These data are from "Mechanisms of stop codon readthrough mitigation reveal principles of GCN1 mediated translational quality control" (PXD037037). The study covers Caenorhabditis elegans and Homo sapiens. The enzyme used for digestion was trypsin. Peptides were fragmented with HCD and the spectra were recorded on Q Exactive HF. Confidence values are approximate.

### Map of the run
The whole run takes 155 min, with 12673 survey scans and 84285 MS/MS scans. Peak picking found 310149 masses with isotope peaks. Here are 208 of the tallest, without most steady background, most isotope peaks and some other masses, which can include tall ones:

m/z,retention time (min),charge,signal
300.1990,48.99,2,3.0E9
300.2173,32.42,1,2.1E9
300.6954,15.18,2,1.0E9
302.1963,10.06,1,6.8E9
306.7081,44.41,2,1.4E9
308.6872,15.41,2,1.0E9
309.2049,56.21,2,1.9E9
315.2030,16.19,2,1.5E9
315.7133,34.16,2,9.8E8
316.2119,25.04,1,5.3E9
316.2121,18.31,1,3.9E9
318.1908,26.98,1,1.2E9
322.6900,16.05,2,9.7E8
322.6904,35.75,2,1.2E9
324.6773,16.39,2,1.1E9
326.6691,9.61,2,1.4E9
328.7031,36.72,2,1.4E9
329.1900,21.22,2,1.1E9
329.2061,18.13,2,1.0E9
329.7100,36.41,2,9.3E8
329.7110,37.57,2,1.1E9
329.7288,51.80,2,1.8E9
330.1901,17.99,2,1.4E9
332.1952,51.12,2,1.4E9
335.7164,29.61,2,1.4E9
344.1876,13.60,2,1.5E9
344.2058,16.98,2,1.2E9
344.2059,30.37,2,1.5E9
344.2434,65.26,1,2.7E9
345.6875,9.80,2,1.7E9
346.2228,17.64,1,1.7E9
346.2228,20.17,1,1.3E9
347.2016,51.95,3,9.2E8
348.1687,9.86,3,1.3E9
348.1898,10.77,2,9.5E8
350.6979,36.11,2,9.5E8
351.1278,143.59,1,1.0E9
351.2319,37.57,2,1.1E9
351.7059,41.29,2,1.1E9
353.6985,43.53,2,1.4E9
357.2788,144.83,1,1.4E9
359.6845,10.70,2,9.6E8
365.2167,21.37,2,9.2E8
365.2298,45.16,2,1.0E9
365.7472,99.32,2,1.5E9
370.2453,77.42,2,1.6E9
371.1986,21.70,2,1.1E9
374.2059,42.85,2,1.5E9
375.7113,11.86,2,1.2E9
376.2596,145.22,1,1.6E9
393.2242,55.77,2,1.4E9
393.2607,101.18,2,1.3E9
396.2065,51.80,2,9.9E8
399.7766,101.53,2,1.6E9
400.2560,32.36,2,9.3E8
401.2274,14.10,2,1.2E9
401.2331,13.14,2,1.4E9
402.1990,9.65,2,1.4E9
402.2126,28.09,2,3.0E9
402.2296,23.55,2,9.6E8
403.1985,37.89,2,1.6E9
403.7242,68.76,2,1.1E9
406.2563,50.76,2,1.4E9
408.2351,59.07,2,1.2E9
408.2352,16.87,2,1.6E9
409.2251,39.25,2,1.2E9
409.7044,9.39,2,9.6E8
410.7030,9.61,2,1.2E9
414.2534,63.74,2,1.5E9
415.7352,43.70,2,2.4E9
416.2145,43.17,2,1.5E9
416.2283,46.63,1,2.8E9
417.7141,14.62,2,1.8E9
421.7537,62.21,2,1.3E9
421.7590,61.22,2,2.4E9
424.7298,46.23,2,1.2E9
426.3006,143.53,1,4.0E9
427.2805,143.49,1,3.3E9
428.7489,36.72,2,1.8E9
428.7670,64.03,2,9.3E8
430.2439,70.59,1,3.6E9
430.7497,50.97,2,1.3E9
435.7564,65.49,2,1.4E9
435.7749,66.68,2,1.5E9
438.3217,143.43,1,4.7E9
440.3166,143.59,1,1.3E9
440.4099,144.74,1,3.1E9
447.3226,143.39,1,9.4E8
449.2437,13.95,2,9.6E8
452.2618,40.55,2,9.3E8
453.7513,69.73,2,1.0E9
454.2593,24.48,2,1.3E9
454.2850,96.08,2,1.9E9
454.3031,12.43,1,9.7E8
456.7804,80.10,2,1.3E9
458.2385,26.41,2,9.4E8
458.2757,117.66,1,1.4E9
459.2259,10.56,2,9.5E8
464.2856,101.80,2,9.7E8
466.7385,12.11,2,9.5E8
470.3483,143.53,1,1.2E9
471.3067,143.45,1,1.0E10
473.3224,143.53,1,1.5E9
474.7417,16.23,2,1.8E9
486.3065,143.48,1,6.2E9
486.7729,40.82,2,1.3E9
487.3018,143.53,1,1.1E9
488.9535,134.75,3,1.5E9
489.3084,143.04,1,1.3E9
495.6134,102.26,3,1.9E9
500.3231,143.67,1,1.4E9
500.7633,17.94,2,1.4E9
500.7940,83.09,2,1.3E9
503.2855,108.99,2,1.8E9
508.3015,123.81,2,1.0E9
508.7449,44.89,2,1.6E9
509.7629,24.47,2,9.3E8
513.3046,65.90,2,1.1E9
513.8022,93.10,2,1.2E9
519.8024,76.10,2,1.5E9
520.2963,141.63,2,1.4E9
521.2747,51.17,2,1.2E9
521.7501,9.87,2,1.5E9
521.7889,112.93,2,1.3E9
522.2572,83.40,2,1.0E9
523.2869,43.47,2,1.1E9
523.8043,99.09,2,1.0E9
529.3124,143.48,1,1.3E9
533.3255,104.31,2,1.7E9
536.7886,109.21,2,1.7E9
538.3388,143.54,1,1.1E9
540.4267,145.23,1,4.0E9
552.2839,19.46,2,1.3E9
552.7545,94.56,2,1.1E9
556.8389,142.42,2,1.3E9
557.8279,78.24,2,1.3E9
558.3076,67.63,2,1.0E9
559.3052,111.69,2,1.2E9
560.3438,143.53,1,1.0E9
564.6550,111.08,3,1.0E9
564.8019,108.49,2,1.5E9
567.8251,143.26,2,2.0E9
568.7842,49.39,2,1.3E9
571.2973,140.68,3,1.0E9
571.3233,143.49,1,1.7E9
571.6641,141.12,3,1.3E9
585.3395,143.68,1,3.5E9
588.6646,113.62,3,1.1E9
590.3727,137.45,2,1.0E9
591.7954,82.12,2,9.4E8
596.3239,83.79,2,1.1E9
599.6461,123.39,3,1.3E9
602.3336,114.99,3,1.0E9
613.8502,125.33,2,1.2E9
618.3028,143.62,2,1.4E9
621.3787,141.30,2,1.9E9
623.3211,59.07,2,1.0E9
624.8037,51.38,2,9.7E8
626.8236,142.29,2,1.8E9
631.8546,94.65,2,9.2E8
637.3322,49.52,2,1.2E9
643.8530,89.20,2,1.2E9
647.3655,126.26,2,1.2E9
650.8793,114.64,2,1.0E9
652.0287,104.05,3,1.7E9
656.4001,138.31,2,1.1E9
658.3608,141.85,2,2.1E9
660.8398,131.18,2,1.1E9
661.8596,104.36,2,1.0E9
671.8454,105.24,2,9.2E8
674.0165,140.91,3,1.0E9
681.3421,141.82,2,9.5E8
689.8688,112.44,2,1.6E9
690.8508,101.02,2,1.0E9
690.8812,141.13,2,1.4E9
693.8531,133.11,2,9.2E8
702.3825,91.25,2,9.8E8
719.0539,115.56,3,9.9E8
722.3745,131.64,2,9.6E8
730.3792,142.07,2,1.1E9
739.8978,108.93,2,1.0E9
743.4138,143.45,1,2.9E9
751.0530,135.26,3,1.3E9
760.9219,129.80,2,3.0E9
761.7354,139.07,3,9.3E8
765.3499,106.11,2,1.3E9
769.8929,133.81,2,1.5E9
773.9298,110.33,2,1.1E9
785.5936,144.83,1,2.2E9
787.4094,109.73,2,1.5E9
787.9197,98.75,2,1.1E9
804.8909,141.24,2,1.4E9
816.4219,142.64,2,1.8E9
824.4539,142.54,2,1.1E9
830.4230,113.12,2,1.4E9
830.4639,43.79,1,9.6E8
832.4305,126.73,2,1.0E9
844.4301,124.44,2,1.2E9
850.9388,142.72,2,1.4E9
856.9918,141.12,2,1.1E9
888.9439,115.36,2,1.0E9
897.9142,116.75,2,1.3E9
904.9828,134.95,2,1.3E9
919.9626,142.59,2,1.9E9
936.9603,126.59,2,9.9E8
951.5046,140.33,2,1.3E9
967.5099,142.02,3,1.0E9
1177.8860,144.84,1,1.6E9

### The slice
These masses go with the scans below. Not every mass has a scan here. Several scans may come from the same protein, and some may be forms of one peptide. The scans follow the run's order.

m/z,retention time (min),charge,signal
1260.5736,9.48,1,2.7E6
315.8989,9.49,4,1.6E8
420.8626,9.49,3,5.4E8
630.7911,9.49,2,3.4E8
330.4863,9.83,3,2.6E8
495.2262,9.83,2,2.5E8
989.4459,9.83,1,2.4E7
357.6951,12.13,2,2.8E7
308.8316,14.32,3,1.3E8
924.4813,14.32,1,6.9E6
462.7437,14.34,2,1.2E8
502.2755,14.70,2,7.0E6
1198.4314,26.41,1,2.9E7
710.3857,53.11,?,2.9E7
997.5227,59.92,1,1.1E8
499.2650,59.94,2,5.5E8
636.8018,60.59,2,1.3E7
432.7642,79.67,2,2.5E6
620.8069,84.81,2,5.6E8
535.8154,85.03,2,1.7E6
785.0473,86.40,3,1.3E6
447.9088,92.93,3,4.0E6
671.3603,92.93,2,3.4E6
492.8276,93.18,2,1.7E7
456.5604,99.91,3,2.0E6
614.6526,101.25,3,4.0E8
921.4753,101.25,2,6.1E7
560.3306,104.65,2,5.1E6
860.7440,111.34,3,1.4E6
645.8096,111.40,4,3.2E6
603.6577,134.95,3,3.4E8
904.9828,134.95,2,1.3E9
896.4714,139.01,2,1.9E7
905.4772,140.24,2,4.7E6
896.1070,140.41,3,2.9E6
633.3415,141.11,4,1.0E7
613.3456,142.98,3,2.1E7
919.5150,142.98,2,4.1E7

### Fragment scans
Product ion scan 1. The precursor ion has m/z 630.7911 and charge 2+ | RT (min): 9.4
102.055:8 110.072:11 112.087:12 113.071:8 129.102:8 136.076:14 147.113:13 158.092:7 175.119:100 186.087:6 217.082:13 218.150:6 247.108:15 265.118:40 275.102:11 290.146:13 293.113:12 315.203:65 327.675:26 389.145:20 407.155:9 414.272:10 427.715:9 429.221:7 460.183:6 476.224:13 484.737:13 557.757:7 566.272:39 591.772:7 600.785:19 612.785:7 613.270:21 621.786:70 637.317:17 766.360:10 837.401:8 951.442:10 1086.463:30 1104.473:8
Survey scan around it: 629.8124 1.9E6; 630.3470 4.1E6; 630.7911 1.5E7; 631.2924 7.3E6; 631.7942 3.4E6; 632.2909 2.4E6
Sequences that fit:
1. EYNAEAHRDR (0.99)
Source protein: Large ribosomal subunit protein uL18 (rpl-5, P49405)
Peak annotations: 175.119 = y1, 290.146 = y2, 327.675 = y5++, 427.715 = y7++, 484.737 = y8++, 566.272 = y9++, 293.113 = b2, 407.155 = b3, 1086.463 = b9, 158.092 = y1-NH3, 429.221 = y3-NH3, 637.317 = y5-NH3, 766.360 = y6-NH3, 837.401 = y7-NH3, 951.442 = y8-NH3, 476.224 = y8-NH3++, 557.757 = y9-NH3++, 275.102 = b2-H2O, 389.145 = b3-H2O, 460.183 = b4-H2O, 102.055 = a1, 265.118 = a2, 621.786 = precursor-H2O++, 186.087 = internal NA, 110.072 = immonium H, 112.087 = immonium R-NH3, 136.076 = immonium Y

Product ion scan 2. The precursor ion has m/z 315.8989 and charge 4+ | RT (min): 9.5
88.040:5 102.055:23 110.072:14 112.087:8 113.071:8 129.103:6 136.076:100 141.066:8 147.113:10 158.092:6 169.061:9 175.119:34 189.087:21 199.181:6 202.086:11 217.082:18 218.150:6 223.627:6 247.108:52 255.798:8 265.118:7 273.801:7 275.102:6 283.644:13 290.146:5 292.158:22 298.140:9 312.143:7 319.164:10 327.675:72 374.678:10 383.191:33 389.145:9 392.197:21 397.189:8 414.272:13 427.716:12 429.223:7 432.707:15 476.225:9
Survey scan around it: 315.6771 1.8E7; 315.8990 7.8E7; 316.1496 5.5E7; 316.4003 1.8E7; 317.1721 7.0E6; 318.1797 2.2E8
The same neutral mass as scan 1, in a different charge state and at about the same time. Shared peaks include that scan's y1, y2, y5++ and y7++.
Sequences that fit:
1. EYNAEAHRDR (0.99)
Source protein: Large ribosomal subunit protein uL18 (rpl-5, P49405)
Peak annotations: 175.119 = y1, 290.146 = y2, 223.627 = y3++, 292.158 = y4++, 327.675 = y5++, 392.197 = y6++, 427.716 = y7++, 158.092 = y1-NH3, 429.223 = y3-NH3, 283.644 = y4-NH3++, 319.164 = y5-NH3++, 383.191 = y6-H2O++, 476.225 = y8-NH3++, 275.102 = b2-H2O, 389.145 = b3-H2O, 102.055 = a1, 265.118 = a2, 88.040 = immonium D, 110.072 = immonium H, 112.087 = immonium R-NH3, 136.076 = immonium Y

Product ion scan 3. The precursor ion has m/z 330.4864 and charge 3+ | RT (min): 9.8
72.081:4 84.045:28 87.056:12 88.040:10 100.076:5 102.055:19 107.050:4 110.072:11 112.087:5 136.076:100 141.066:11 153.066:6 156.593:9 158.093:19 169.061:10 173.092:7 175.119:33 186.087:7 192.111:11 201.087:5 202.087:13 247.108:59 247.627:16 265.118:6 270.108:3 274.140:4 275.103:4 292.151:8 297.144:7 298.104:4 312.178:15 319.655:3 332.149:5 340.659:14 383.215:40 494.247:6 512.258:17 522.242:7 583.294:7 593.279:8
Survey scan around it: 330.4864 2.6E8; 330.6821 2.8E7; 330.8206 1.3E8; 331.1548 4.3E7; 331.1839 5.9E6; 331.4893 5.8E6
Relative to scan 2, this peptide measures about 271.13 Da lighter. The peaks in common include scan 2's y1. Moved by the same mass, divided by the ion's charge: scan 2's y4++ to 156.593 (y2++ here), y5++ to 192.111 (y3++ here), y7++ to 292.151 (y5++ here).
Sequences that fit:
1. EYNAEAHR (0.99)
Source protein: Large ribosomal subunit protein uL18 (rpl-5, P49405)
Peak annotations: 175.119 = y1, 312.178 = y2, 156.593 = y2++, 383.215 = y3, 192.111 = y3++, 512.258 = y4, 583.294 = y5, 292.151 = y5++, 158.093 = y1-NH3, 494.247 = y4-H2O, 247.627 = y4-H2O++, 340.659 = y6-NH3++, 275.103 = b2-H2O, 102.055 = a1, 265.118 = a2, 173.092 = internal AE-CO, 186.087 = internal NA, 201.087 = internal AE, 84.045 = immonium E-H2O, 87.056 = immonium N, 110.072 = immonium H, 112.087 = immonium R-NH3, 136.076 = immonium Y

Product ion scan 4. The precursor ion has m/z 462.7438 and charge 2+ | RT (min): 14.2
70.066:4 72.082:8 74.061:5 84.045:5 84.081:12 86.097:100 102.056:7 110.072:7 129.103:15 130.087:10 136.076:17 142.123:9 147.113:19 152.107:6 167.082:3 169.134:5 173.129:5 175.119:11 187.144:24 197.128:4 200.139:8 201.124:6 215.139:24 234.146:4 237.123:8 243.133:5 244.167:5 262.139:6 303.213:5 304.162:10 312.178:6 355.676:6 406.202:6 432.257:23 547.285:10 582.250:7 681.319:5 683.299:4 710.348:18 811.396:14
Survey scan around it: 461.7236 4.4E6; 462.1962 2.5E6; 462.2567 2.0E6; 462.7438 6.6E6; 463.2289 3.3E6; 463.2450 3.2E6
Sequences that fit:
1. LTYDERK (0.99)
Source protein: Large ribosomal subunit protein uL18 (rpl-5, P49405)
Peak annotations: 147.113 = y1, 303.213 = y2, 432.257 = y3, 547.285 = y4, 710.348 = y5, 355.676 = y5++, 811.396 = y6, 406.202 = y6++, 215.139 = b2, 129.103 = y1-H2O, 130.087 = y1-NH3, 197.128 = b2-H2O, 187.144 = a2, 74.061 = immonium T, 84.045 = immonium E-H2O, 84.081 = immonium K-NH3, 86.097 = immonium L/I, 102.056 = immonium E, 136.076 = immonium Y

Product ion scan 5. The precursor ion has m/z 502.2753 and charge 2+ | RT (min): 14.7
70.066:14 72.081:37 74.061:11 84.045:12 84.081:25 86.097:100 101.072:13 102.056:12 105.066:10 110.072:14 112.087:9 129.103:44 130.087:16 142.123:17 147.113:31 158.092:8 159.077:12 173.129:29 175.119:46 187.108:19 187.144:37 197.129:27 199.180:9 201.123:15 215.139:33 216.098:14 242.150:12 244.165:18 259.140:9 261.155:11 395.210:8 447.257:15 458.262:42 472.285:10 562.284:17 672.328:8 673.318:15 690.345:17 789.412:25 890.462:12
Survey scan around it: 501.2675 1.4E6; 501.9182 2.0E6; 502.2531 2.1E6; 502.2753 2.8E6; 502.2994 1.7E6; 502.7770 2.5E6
Sequences that fit:
1. LTVQDK[Carboxymethyl]NK (0.75)
Source protein: Large ribosomal subunit protein uL18 (rpl-5, P49405), if the peptide is right
Peak annotations: 147.113 = y1, 261.155 = y2, 447.257 = y3, 562.284 = y4, 690.345 = y5, 789.412 = y6, 395.210 = y6++, 890.462 = y7, 215.139 = b2, 129.103 = y1-H2O, 130.087 = y1-NH3, 672.328 = y5-H2O, 673.318 = y5-NH3, 197.129 = b2-H2O, 187.144 = a2, 173.129 = internal TV-CO, 201.123 = internal TV, 72.081 = immonium V, 74.061 = immonium T, 84.045 = immonium Q-NH3, 84.081 = immonium K-NH3, 86.097 = immonium L/I, 101.072 = immonium Q

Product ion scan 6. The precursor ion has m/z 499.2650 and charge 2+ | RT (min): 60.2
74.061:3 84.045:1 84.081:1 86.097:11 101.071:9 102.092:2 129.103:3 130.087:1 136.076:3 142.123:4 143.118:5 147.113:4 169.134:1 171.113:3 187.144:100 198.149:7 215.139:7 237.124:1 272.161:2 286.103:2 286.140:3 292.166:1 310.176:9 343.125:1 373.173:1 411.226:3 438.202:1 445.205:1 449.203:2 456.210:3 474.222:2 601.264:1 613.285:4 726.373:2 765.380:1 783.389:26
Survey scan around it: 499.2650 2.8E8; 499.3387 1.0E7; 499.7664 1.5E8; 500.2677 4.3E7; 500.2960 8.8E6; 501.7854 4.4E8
Sequences that fit:
1. TIGLDSTYK (0.99)
Source protein: Large ribosomal subunit protein uL18 (rpl-5, P49405)
Peak annotations: 147.113 = y1, 310.176 = y2, 411.226 = y3, 613.285 = y5, 726.373 = y6, 783.389 = y7, 215.139 = b2, 272.161 = b3, 129.103 = y1-H2O, 130.087 = y1-NH3, 292.166 = y2-H2O, 765.380 = y7-H2O, 74.061 = a1, 187.144 = a2, 143.118 = internal IG-CO, 171.113 = internal IG, 286.140 = internal GLD, 373.173 = internal GLDS, 84.081 = immonium K-NH3, 86.097 = immonium L/I, 136.076 = immonium Y

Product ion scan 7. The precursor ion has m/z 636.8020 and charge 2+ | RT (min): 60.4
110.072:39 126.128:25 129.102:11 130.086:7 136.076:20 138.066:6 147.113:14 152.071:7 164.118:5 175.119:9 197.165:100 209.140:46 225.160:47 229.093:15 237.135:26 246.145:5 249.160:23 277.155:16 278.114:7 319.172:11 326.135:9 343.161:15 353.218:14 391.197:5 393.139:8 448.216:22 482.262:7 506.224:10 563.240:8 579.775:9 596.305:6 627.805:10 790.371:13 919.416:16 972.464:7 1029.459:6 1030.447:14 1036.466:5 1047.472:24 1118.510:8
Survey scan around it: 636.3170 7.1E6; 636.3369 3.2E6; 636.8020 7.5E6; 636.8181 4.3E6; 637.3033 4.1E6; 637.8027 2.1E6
Sequences that fit:
1. HVADYM[Dioxidation]TYLK (0.35)
Source protein: Large ribosomal subunit protein uL18 (rpl-5, P49405), if the peptide is right
Peak annotations: 147.113 = y1, 1036.466 = y8, 237.135 = b2, 129.102 = y1-H2O, 130.086 = y1-NH3, 1118.510 = y9-NH3, 209.140 = a2, 627.805 = precursor-H2O++, 110.072 = immonium H, 136.076 = immonium Y

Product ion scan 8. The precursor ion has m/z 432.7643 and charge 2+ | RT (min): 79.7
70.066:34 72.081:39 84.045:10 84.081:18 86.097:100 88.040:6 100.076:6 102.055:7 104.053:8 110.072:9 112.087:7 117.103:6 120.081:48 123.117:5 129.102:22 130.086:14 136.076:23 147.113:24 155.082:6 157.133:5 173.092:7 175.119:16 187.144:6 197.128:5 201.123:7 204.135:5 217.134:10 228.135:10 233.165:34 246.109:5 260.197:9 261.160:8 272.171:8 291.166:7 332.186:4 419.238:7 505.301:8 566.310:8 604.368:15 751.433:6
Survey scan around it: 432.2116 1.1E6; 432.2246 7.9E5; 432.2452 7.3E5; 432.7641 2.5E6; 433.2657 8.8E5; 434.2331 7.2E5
Sequences that fit:
1. LFVSSALK (0.99)
Source protein: Defective in germ line development protein 3 (gld-3, Q95ZK7)
Peak annotations: 147.113 = y1, 260.197 = y2, 505.301 = y5, 604.368 = y6, 751.433 = y7, 261.160 = b2, 129.102 = y1-H2O, 130.086 = y1-NH3, 201.123 = y4-NH3++, 233.165 = a2, 246.109 = internal SSA, 72.081 = immonium V, 84.081 = immonium K-NH3, 86.097 = immonium L/I, 120.081 = immonium F

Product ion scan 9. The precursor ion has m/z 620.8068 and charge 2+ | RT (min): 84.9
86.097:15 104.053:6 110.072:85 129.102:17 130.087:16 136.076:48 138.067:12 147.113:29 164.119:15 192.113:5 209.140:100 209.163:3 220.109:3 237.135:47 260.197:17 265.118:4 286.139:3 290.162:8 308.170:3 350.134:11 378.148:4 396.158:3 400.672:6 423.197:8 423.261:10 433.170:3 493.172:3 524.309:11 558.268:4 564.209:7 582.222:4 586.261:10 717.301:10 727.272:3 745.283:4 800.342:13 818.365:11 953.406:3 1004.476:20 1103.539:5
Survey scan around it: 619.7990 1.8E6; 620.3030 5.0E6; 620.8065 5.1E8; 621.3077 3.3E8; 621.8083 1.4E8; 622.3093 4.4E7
Sequences that fit:
1. HVADYMTYLK (0.99)
Source protein: Large ribosomal subunit protein uL18 (rpl-5, P49405)
Peak annotations: 147.113 = y1, 260.197 = y2, 423.261 = y3, 524.309 = y4, 1004.476 = y8, 1103.539 = y9, 237.135 = b2, 308.170 = b3, 423.197 = b4, 586.261 = b5, 717.301 = b6, 129.102 = y1-H2O, 130.087 = y1-NH3, 290.162 = b3-H2O, 800.342 = b7-H2O, 400.672 = b7-H2O++, 209.140 = a2, 558.268 = a5, 265.118 = internal TY, 286.139 = internal VAD, 350.134 = internal ADY, 378.148 = internal YMT-H2O, 396.158 = internal YMT, 86.097 = immonium L/I, 104.053 = immonium M, 110.072 = immonium H, 136.076 = immonium Y

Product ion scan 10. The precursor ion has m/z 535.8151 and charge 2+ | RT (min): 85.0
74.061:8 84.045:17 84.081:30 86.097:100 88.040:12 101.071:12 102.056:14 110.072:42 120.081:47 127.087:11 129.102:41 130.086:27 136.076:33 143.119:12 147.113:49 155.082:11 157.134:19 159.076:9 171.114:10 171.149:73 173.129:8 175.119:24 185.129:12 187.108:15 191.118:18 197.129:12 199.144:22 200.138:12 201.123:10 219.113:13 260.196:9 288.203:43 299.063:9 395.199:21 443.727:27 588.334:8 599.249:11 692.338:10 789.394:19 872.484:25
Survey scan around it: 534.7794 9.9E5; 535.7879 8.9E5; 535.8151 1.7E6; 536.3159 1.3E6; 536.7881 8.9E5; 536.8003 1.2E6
Sequences that fit:
1. VVGNIDNVLK (0.90)
Source protein: Defective in germ line development protein 3 (gld-3, Q95ZK7)
Peak annotations: 147.113 = y1, 260.196 = y2, 588.334 = y5, 872.484 = y8, 199.144 = b2, 129.102 = y1-H2O, 130.086 = y1-NH3, 171.149 = a2, 84.081 = immonium K-NH3, 86.097 = immonium L/I, 88.040 = immonium D

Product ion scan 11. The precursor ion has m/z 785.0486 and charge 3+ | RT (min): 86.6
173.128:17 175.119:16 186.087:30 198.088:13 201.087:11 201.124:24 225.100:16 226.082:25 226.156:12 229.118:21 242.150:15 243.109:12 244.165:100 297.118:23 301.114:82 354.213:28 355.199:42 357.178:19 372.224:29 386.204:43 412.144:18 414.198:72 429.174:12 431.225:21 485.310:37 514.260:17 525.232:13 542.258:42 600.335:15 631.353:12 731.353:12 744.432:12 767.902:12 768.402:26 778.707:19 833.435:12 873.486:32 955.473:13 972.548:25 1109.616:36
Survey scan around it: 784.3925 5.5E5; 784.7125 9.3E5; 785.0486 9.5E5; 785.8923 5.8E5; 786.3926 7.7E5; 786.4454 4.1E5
Sequences that fit:
1. QNAEDENQNSIHVELTQAVGR with an M+1 precursor (0.90)
Source protein: Golgin subfamily A conserved domain-containing protein (golg-2, Q19989)
Peak annotations: 175.119 = y1, 631.353 = y6, 744.432 = y7, 873.486 = y8, 972.548 = y9, 1109.616 = y10, 833.435 = y15++, 955.473 = y17++, 243.109 = b2, 767.902 = y14-NH3++, 225.100 = b2-H2O, 226.082 = b2-NH3, 297.118 = b3-NH3, 778.707 = precursor-H2O+++, 768.402 = y14-NH3++ iso1

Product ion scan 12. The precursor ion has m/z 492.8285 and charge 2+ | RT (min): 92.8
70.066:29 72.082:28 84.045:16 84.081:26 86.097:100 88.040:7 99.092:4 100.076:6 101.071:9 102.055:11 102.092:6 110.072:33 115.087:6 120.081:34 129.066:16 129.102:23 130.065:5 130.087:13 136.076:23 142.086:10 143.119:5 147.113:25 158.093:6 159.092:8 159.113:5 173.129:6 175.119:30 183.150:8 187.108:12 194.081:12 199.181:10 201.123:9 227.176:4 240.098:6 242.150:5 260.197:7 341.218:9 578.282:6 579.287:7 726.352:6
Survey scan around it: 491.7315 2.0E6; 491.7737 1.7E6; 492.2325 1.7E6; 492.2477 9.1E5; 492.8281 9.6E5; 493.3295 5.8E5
Sequences that fit:
1. K[Carboxymethyl]ALLLQLK (0.40)
Source protein: Large ribosomal subunit protein uL18 (rpl-5, P49405), if the peptide is right
Peak annotations: 147.113 = y1, 260.197 = y2, 129.102 = y1-H2O, 130.087 = y1-NH3, 159.113 = a1, 84.045 = immonium Q-NH3, 84.081 = immonium K-NH3, 86.097 = immonium L/I, 101.071 = immonium Q

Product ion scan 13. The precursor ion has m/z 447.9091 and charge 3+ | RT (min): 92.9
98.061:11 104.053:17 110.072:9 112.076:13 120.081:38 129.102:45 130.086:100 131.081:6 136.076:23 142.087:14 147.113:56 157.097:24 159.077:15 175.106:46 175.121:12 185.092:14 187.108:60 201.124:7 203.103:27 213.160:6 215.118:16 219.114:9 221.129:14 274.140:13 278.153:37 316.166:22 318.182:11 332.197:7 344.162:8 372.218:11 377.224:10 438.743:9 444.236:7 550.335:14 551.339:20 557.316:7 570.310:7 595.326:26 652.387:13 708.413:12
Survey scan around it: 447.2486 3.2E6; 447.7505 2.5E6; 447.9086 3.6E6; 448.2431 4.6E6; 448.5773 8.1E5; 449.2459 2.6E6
Sequences that fit:
1. TTTGSK[Carboxymethyl]IFAVMK (0.70)
Source protein: Large ribosomal subunit protein uL18 (rpl-5, P49405), if the peptide is right
Peak annotations: 147.113 = y1, 278.153 = y2, 377.224 = y3, 595.326 = y5, 708.413 = y6, 570.310 = y10++, 203.103 = b2, 129.102 = y1-H2O, 130.086 = y1-NH3, 185.092 = b2-H2O, 175.106 = a2, 131.081 = internal TG-CO, 159.077 = internal TG, 219.114 = internal FA, 274.140 = internal SK[Carboxymethyl], 318.182 = internal FAV, 332.197 = internal IFA, 104.053 = immonium M, 120.081 = immonium F

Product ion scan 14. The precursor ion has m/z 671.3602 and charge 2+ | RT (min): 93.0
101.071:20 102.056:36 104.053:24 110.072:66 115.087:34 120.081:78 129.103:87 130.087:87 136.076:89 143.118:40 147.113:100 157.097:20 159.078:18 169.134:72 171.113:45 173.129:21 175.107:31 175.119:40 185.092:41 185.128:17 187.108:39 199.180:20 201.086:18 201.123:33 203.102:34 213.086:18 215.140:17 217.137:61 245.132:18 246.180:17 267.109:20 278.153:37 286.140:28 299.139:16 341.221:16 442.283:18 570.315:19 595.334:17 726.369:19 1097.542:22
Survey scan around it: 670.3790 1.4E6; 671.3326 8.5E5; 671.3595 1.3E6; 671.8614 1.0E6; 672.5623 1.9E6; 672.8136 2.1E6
Sequences that fit:
1. TTTGSK[Carboxymethyl]IFAVMK (0.35)
Source protein: Large ribosomal subunit protein uL18 (rpl-5, P49405), if the peptide is right
Peak annotations: 147.113 = y1, 278.153 = y2, 595.334 = y5, 570.315 = y10++, 203.102 = b2, 129.103 = y1-H2O, 130.087 = y1-NH3, 185.092 = b2-H2O, 286.140 = b3-H2O, 175.107 = a2, 104.053 = immonium M, 120.081 = immonium F

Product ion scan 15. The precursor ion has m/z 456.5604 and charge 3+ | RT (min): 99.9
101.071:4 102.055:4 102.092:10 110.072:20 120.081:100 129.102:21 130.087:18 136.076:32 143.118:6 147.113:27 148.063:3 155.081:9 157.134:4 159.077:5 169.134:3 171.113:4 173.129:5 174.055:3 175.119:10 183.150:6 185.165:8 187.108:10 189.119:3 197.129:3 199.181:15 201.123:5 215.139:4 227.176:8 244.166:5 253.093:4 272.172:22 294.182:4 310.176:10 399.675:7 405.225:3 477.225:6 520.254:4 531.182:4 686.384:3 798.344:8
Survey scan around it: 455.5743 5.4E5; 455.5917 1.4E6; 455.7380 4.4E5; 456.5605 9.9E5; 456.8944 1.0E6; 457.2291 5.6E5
Sequences that fit:
1. FPGLHDYDIYK (0.90)
Source protein: Abhydrolase domain-containing protein lid-1 (lid-1, O02218)
Peak annotations: 147.113 = y1, 310.176 = y2, 477.225 = y7++, 129.102 = y1-H2O, 130.087 = y1-NH3, 143.118 = internal GL-CO, 155.081 = internal PG, 171.113 = internal GL, 253.093 = internal HD, 405.225 = internal PGLH, 520.254 = internal PGLHD, 531.182 = internal HDYD, 110.072 = immonium H, 120.081 = immonium F, 136.076 = immonium Y

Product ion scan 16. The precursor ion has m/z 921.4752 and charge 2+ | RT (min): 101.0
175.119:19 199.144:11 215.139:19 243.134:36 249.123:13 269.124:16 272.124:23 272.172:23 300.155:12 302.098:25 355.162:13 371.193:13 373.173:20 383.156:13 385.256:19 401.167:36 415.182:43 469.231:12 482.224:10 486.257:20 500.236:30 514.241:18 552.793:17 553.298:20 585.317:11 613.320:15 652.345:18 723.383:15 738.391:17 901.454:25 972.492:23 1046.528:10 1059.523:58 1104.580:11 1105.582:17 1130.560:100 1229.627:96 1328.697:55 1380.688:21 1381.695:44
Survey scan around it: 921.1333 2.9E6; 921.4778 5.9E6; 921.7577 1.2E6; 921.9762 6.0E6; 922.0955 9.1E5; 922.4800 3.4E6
Sequences that fit:
1. IEGDVVVASAYSHELPR (0.99)
Source protein: Large ribosomal subunit protein uL18 (rpl-5, P49405)
Peak annotations: 175.119 = y1, 272.172 = y2, 385.256 = y3, 738.391 = y6, 901.454 = y7, 972.492 = y8, 1059.523 = y9, 1130.560 = y10, 1229.627 = y11, 1328.697 = y12, 243.134 = b2, 300.155 = b3, 415.182 = b4, 613.320 = b6, 215.139 = a2, 199.144 = internal VV, 272.124 = internal GDV, 302.098 = internal EGD, 371.193 = internal GDVV, 401.167 = internal EGDV

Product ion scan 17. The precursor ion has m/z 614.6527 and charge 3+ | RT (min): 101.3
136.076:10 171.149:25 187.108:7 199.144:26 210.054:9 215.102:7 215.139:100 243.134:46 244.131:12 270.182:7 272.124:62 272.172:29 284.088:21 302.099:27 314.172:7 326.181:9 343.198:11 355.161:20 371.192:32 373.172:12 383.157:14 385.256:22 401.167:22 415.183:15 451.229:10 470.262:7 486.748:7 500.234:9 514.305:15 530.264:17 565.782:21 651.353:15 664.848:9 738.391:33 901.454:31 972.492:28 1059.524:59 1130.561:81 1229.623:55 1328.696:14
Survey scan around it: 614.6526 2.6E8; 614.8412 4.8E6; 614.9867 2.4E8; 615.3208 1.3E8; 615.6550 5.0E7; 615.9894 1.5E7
Same neutral mass as scan 16, in a different charge state and at about the same time. Recurring here: scan 16's y3, y6, y7, y8, y9, y10, y11 and y12.
Sequences that fit:
1. IEGDVVVASAYSHELPR (0.99)
Source protein: Large ribosomal subunit protein uL18 (rpl-5, P49405)
Peak annotations: 272.172 = y2, 385.256 = y3, 514.305 = y4, 651.353 = y5, 326.181 = y5++, 738.391 = y6, 901.454 = y7, 451.229 = y7++, 972.492 = y8, 486.748 = y8++, 1059.524 = y9, 530.264 = y9++, 1130.561 = y10, 565.782 = y10++, 1229.623 = y11, 1328.696 = y12, 664.848 = y12++, 243.134 = b2, 415.183 = b4, 215.139 = a2, 171.149 = internal VV-CO, 187.108 = internal DV-CO, 199.144 = internal VV, 215.102 = internal DV, 270.182 = internal VVA, 272.124 = internal GDV, 284.088 = internal EGD-H2O, 302.099 = internal EGD, 314.172 = internal DVV, 371.192 = internal GDVV, 401.167 = internal EGDV, 136.076 = immonium Y

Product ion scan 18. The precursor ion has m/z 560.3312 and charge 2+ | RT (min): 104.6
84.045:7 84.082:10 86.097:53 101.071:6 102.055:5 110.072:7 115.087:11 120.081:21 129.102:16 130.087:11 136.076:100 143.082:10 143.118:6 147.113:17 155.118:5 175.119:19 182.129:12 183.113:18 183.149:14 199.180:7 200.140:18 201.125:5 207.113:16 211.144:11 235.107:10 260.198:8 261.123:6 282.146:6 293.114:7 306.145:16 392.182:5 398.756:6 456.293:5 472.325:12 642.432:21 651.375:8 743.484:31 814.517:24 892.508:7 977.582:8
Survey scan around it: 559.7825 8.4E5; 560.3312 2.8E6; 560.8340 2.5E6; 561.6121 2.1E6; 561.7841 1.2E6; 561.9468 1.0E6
Sequences that fit:
1. AAYATGLLLAR (0.99)
Source protein: Large ribosomal subunit protein uL18 (rpl-5, P49405)
Peak annotations: 175.119 = y1, 472.325 = y4, 642.432 = y6, 743.484 = y7, 814.517 = y8, 977.582 = y9, 143.082 = b2, 306.145 = b3, 398.756 = y8-H2O++, 115.087 = a2, 207.113 = internal AY-CO, 235.107 = internal AY, 86.097 = immonium L/I, 136.076 = immonium Y

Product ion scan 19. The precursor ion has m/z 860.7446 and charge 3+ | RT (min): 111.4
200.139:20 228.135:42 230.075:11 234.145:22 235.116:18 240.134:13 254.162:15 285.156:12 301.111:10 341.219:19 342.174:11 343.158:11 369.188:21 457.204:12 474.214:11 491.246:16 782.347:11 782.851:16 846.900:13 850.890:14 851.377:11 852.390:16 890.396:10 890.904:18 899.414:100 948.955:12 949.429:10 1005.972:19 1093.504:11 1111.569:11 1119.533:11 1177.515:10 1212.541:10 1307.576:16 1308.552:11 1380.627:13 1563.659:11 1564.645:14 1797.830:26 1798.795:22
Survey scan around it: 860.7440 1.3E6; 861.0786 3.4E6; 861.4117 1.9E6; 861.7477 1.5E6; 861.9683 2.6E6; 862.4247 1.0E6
Sequences that fit:
1. GVADGGINVPHSESRFFGFDQESK (0.90)
Source protein: Large ribosomal subunit protein uL18 (rpl-5, P49405)
Peak annotations: 234.145 = y2, 491.246 = y4, 782.347 = y13++, 850.890 = y14++, 1797.830 = y15, 899.414 = y15++, 948.955 = y16++, 1005.972 = y17++, 1119.533 = y20++, 228.135 = b3, 343.158 = b4, 457.204 = b6, 474.214 = y4-NH3, 890.396 = y15-H2O++, 890.904 = y15-NH3++, 200.139 = a3, 285.156 = internal GIN, 782.851 = y13++ iso1

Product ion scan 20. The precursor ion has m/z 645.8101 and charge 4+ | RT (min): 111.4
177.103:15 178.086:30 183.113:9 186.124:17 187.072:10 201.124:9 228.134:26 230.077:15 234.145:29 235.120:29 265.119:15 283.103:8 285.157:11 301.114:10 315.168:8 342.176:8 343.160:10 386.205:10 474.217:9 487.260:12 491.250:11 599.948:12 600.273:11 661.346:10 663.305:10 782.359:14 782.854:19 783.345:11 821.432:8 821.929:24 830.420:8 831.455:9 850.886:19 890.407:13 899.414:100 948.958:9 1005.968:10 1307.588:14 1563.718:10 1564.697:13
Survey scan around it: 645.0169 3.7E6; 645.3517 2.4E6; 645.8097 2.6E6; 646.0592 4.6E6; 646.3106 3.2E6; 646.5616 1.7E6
The same neutral mass as scan 19, at another charge and at about the same time. The peaks in common include that scan's b4, y2, y4, y13++, y14++, y15++, y16++ and y17++.
Sequences that fit:
1. GVADGGINVPHSESRFFGFDQESK (0.90)
Source protein: Large ribosomal subunit protein uL18 (rpl-5, P49405)
Peak annotations: 234.145 = y2, 491.250 = y4, 1563.718 = y13, 782.359 = y13++, 850.886 = y14++, 899.414 = y15++, 599.948 = y15+++, 948.958 = y16++, 1005.968 = y17++, 228.134 = b3, 343.160 = b4, 474.217 = y4-NH3, 890.407 = y15-H2O++, 315.168 = a4, 187.072 = internal AD, 230.077 = internal DGG, 235.120 = internal PH, 285.157 = internal GIN, 301.114 = internal ADGG, 342.176 = internal GGIN, 782.854 = y13++ iso1

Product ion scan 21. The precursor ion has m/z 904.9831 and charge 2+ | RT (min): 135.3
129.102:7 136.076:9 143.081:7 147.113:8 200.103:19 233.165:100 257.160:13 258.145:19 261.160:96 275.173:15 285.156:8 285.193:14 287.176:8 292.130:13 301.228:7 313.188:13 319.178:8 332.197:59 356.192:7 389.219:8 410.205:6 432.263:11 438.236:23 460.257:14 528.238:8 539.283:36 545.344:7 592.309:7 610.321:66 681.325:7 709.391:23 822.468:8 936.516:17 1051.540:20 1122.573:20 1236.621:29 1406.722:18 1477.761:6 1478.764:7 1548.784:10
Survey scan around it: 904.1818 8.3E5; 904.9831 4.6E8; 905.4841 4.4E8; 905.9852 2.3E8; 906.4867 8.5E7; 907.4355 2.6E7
Sequences that fit:
1. FLAAGLNADNLVATYQK (0.99)
Source protein: Large ribosomal subunit protein uL18 (rpl-5, P49405)
Peak annotations: 147.113 = y1, 275.173 = y2, 438.236 = y3, 539.283 = y4, 610.321 = y5, 709.391 = y6, 822.468 = y7, 936.516 = y8, 1051.540 = y9, 1122.573 = y10, 1236.621 = y11, 1406.722 = y13, 1477.761 = y14, 1548.784 = y15, 261.160 = b2, 332.197 = b3, 460.257 = b5, 129.102 = y1-H2O, 257.160 = y2-H2O, 258.145 = y2-NH3, 592.309 = y5-H2O, 233.165 = a2, 432.263 = a5, 143.081 = internal AA, 200.103 = internal AAG, 285.156 = internal GLN, 292.130 = internal YQ, 313.188 = internal LAAG, 356.192 = internal AGLN, 136.076 = immonium Y, 1478.764 = y14 iso1

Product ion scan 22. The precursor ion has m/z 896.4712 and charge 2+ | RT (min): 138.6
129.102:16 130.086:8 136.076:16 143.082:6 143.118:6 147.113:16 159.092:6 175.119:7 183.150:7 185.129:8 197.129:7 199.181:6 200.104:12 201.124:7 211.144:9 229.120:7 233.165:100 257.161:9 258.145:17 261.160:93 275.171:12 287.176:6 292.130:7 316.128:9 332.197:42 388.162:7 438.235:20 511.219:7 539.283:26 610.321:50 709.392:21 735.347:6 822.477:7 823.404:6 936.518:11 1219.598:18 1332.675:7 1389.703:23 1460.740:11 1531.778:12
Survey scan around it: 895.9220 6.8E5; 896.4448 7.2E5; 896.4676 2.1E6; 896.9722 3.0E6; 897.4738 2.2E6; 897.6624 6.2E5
Relative to scan 21, this peptide measures about 17.02 Da lighter. The peaks in common include that scan's y1, y2, y3, y4, y5, y6, y7 and y8. Moved by the same mass: scan 21's y11 to 1219.598, y13 to 1389.703, y14 to 1460.740, y15 to 1531.778.
Sequences that fit:
1. FLAAGLN[Ammonia-loss]ADNLVATYQK (0.70)
Source protein: Large ribosomal subunit protein uL18 (rpl-5, P49405), if the peptide is right
Peak annotations: 147.113 = y1, 275.171 = y2, 438.235 = y3, 539.283 = y4, 610.321 = y5, 709.392 = y6, 822.477 = y7, 936.518 = y8, 1219.598 = y11, 1332.675 = y12, 1389.703 = y13, 1460.740 = y14, 1531.778 = y15, 261.160 = b2, 332.197 = b3, 129.102 = y1-H2O, 130.086 = y1-NH3, 257.161 = y2-H2O, 258.145 = y2-NH3, 233.165 = a2, 143.082 = internal AA, 185.129 = internal LA, 200.104 = internal AAG, 292.130 = internal YQ, 136.076 = immonium Y

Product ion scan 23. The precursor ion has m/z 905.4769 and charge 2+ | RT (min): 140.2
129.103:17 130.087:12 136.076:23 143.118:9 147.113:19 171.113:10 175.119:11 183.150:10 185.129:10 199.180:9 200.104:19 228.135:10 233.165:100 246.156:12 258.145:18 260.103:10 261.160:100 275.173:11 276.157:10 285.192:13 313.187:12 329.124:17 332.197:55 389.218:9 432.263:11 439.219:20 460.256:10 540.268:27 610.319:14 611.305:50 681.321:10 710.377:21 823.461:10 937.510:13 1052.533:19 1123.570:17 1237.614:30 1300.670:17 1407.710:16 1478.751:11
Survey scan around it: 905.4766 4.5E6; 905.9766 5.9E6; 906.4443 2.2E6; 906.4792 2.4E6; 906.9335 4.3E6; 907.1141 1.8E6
Compared with scan 21, this peptide measures about 0.99 Da heavier. The peaks in common include scan 21's b2, b3, b5 and y1. Shifted by that mass: that scan's y2 to 276.157, y3 to 439.219, y4 to 540.268, y5 to 611.305, y6 to 710.377.
Sequences that fit:
1. FLAAGLNADNLVATYQ[Deamidated]K (0.98)
Source protein: Large ribosomal subunit protein uL18 (rpl-5, P49405)
Peak annotations: 147.113 = y1, 276.157 = y2, 439.219 = y3, 540.268 = y4, 611.305 = y5, 710.377 = y6, 823.461 = y7, 937.510 = y8, 1052.533 = y9, 1123.570 = y10, 1237.614 = y11, 1407.710 = y13, 1478.751 = y14, 261.160 = b2, 332.197 = b3, 460.256 = b5, 129.103 = y1-H2O, 130.087 = y1-NH3, 258.145 = y2-H2O, 233.165 = a2, 432.263 = a5, 143.118 = internal GL-CO, 171.113 = internal GL, 185.129 = internal LA, 200.104 = internal AAG, 228.135 = internal LN, 313.187 = internal LAAG, 136.076 = immonium Y

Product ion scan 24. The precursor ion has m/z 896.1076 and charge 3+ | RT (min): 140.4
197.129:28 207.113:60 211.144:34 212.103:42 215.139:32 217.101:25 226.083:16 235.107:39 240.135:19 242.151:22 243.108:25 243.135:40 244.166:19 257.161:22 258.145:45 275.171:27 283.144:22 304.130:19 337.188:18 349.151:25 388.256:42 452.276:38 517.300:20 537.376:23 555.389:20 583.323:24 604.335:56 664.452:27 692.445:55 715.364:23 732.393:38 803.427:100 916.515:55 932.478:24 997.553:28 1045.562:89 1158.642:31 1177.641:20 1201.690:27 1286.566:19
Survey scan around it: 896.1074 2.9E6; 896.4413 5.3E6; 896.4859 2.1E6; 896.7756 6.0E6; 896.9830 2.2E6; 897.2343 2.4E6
Sequences that fit:
1. FSSNDQVEHLENQLEIAQSELQK (0.99)
Source protein: Golgin subfamily A conserved domain-containing protein (golg-2, Q19989)
Peak annotations: 275.171 = y2, 388.256 = y3, 517.300 = y4, 604.335 = y5, 732.393 = y6, 803.427 = y7, 916.515 = y8, 1045.562 = y9, 1158.642 = y10, 235.107 = b2, 1286.566 = b11, 257.161 = y2-H2O, 258.145 = y2-NH3, 715.364 = y6-NH3, 217.101 = b2-H2O, 304.130 = b3-H2O, 207.113 = a2, 215.139 = internal LE-CO, 242.151 = internal QL, 243.108 = internal NQ, 243.135 = internal LE

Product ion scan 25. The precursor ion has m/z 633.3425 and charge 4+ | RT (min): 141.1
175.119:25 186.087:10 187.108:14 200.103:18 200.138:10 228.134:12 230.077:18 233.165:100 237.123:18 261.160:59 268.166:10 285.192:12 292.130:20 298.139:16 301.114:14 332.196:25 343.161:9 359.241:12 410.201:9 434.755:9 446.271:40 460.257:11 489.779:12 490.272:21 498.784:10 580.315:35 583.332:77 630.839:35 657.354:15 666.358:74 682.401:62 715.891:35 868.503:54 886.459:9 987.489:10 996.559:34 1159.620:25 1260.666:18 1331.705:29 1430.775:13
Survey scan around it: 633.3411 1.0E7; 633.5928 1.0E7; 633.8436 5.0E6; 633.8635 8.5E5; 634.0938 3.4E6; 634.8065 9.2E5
Against scan 21, this peptide measures about 721.39 Da heavier. Recurring here: that scan's b2, b3 and b5. Shifted by that mass: scan 21's y1 to 868.503 (y7 here), y2 to 996.559 (y8 here), y3 to 1159.620 (y9 here), y4 to 1260.666 (y10 here), y5 to 1331.705 (y11 here).
Sequences that fit:
1. FLAAGLNADNLVATYQK[Carboxymethyl]VHSAIR (0.75)
Source protein: Large ribosomal subunit protein uL18 (rpl-5, P49405), if the peptide is right
Peak annotations: 175.119 = y1, 359.241 = y3, 446.271 = y4, 583.332 = y5, 682.401 = y6, 868.503 = y7, 434.755 = y7++, 996.559 = y8, 498.784 = y8++, 1159.620 = y9, 580.315 = y9++, 1260.666 = y10, 630.839 = y10++, 1331.705 = y11, 666.358 = y11++, 1430.775 = y12, 715.891 = y12++, 261.160 = b2, 332.196 = b3, 460.257 = b5, 987.489 = b10, 489.779 = y8-H2O++, 490.272 = y8-NH3++, 657.354 = y11-H2O++, 233.165 = a2, 186.087 = internal NA, 200.103 = internal AAG, 200.138 = internal LN-CO, 228.134 = internal LN, 230.077 = internal DN, 292.130 = internal YQ, 301.114 = internal NAD, 343.161 = internal DNL

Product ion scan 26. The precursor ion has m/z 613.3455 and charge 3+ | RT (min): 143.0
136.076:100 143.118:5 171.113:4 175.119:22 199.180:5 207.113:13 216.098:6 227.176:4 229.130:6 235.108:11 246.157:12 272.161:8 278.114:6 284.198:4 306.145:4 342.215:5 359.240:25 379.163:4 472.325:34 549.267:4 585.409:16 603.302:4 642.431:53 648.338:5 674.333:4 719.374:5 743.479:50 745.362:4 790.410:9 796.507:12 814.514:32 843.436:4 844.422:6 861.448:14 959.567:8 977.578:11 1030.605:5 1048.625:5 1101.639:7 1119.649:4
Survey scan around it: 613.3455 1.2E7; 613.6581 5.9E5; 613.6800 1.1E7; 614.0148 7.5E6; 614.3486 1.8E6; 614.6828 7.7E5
Against scan 18, this peptide measures about 718.37 Da heavier. Shared peaks include that scan's y1, y4, y6, y7, y8 and y9. Moved by the same mass: scan 18's b2 to 861.448 (b9 here).
Sequences that fit:
1. VGLTNYAAAYATGLLLAR (0.99)
Source protein: Large ribosomal subunit protein uL18 (rpl-5, P49405)
Peak annotations: 175.119 = y1, 246.157 = y2, 359.240 = y3, 472.325 = y4, 585.409 = y5, 642.431 = y6, 743.479 = y7, 814.514 = y8, 977.578 = y9, 1048.625 = y10, 1119.649 = y11, 648.338 = b6, 719.374 = b7, 790.410 = b8, 861.448 = b9, 229.130 = y2-NH3, 342.215 = y3-NH3, 796.507 = y8-H2O, 959.567 = y9-H2O, 1030.605 = y10-H2O, 1101.639 = y11-H2O, 843.436 = b9-H2O, 844.422 = b9-NH3, 143.118 = internal GL-CO, 171.113 = internal GL, 199.180 = internal LL-CO, 207.113 = internal YA-CO, 216.098 = internal TN, 227.176 = internal LL, 235.108 = internal YA, 272.161 = internal GLT, 278.114 = internal NY, 284.198 = internal GLL, 306.145 = internal YAA, 379.163 = internal TNY, 136.076 = immonium Y

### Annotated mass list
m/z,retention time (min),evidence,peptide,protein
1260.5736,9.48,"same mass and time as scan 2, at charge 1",EYNAEAHRDR,rpl-5
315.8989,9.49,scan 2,EYNAEAHRDR,rpl-5
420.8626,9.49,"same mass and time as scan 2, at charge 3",EYNAEAHRDR,rpl-5
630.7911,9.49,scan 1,EYNAEAHRDR,rpl-5
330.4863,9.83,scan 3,EYNAEAHR,rpl-5
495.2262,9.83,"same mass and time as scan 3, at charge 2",EYNAEAHR,rpl-5
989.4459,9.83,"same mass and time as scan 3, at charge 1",EYNAEAHR,rpl-5
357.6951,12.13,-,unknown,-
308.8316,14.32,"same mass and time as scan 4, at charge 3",LTYDERK,rpl-5
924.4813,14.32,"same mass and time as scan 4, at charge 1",LTYDERK,rpl-5
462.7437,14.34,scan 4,LTYDERK,rpl-5
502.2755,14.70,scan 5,LTVQDK[Carboxymethyl]NK (uncertain),"rpl-5, if the peptide is right"
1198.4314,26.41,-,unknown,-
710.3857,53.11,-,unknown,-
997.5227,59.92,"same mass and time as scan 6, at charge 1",TIGLDSTYK,rpl-5
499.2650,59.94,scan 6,TIGLDSTYK,rpl-5
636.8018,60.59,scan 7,HVADYM[Dioxidation]TYLK (only a guess),"rpl-5, if the peptide is right"
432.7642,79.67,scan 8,LFVSSALK,gld-3
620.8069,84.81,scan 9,HVADYMTYLK,rpl-5
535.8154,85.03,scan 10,VVGNIDNVLK,gld-3
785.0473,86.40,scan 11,QNAEDENQNSIHVELTQAVGR with an M+1 precursor,golg-2
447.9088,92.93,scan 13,TTTGSK[Carboxymethyl]IFAVMK (uncertain),"rpl-5, if the peptide is right"
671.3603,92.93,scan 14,TTTGSK[Carboxymethyl]IFAVMK (only a guess),"rpl-5, if the peptide is right"
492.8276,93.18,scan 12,K[Carboxymethyl]ALLLQLK (only a guess),"rpl-5, if the peptide is right"
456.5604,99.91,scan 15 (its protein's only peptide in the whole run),FPGLHDYDIYK,lid-1 (rests on one peptide)
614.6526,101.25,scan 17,IEGDVVVASAYSHELPR,rpl-5
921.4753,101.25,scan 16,IEGDVVVASAYSHELPR,rpl-5
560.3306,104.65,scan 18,AAYATGLLLAR,rpl-5
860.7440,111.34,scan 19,GVADGGINVPHSESRFFGFDQESK,rpl-5
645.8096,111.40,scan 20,GVADGGINVPHSESRFFGFDQESK,rpl-5
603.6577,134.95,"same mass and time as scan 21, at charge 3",FLAAGLNADNLVATYQK,rpl-5
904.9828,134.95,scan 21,FLAAGLNADNLVATYQK,rpl-5
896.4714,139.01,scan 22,FLAAGLN[Ammonia-loss]ADNLVATYQK (uncertain),"rpl-5, if the peptide is right"
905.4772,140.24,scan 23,FLAAGLNADNLVATYQ[Deamidated]K,rpl-5
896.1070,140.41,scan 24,FSSNDQVEHLENQLEIAQSELQK,golg-2
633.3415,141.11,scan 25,FLAAGLNADNLVATYQK[Carboxymethyl]VHSAIR (uncertain),"rpl-5, if the peptide is right"
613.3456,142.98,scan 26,VGLTNYAAAYATGLLLAR,rpl-5
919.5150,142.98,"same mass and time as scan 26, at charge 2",VGLTNYAAAYATGLLLAR,rpl-5

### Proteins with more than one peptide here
- Scans 1, 2, 3, 4, 6, 9, 16, 17, 18, 19, 20, 21, 23 and 26: 10 peptides of Large ribosomal subunit protein uL18 (rpl-5, P49405). These scans cover residues 69-85, 90-107, 112-120, 164-197, 202-211, 225-241 and 269-275 of its 293 residues. Scans 5, 7, 12, 13, 14, 22 and 25 may belong here too.
- Scans 8 and 10: 2 peptides of Defective in germ line development protein 3 (gld-3, Q95ZK7). These scans cover residues 44-51 and 325-334 of its 969 residues.
- Scans 11 and 24: 2 peptides of Golgin subfamily A conserved domain-containing protein (golg-2, Q19989). These scans cover residues 343-365 and 613-633 of its 928 residues.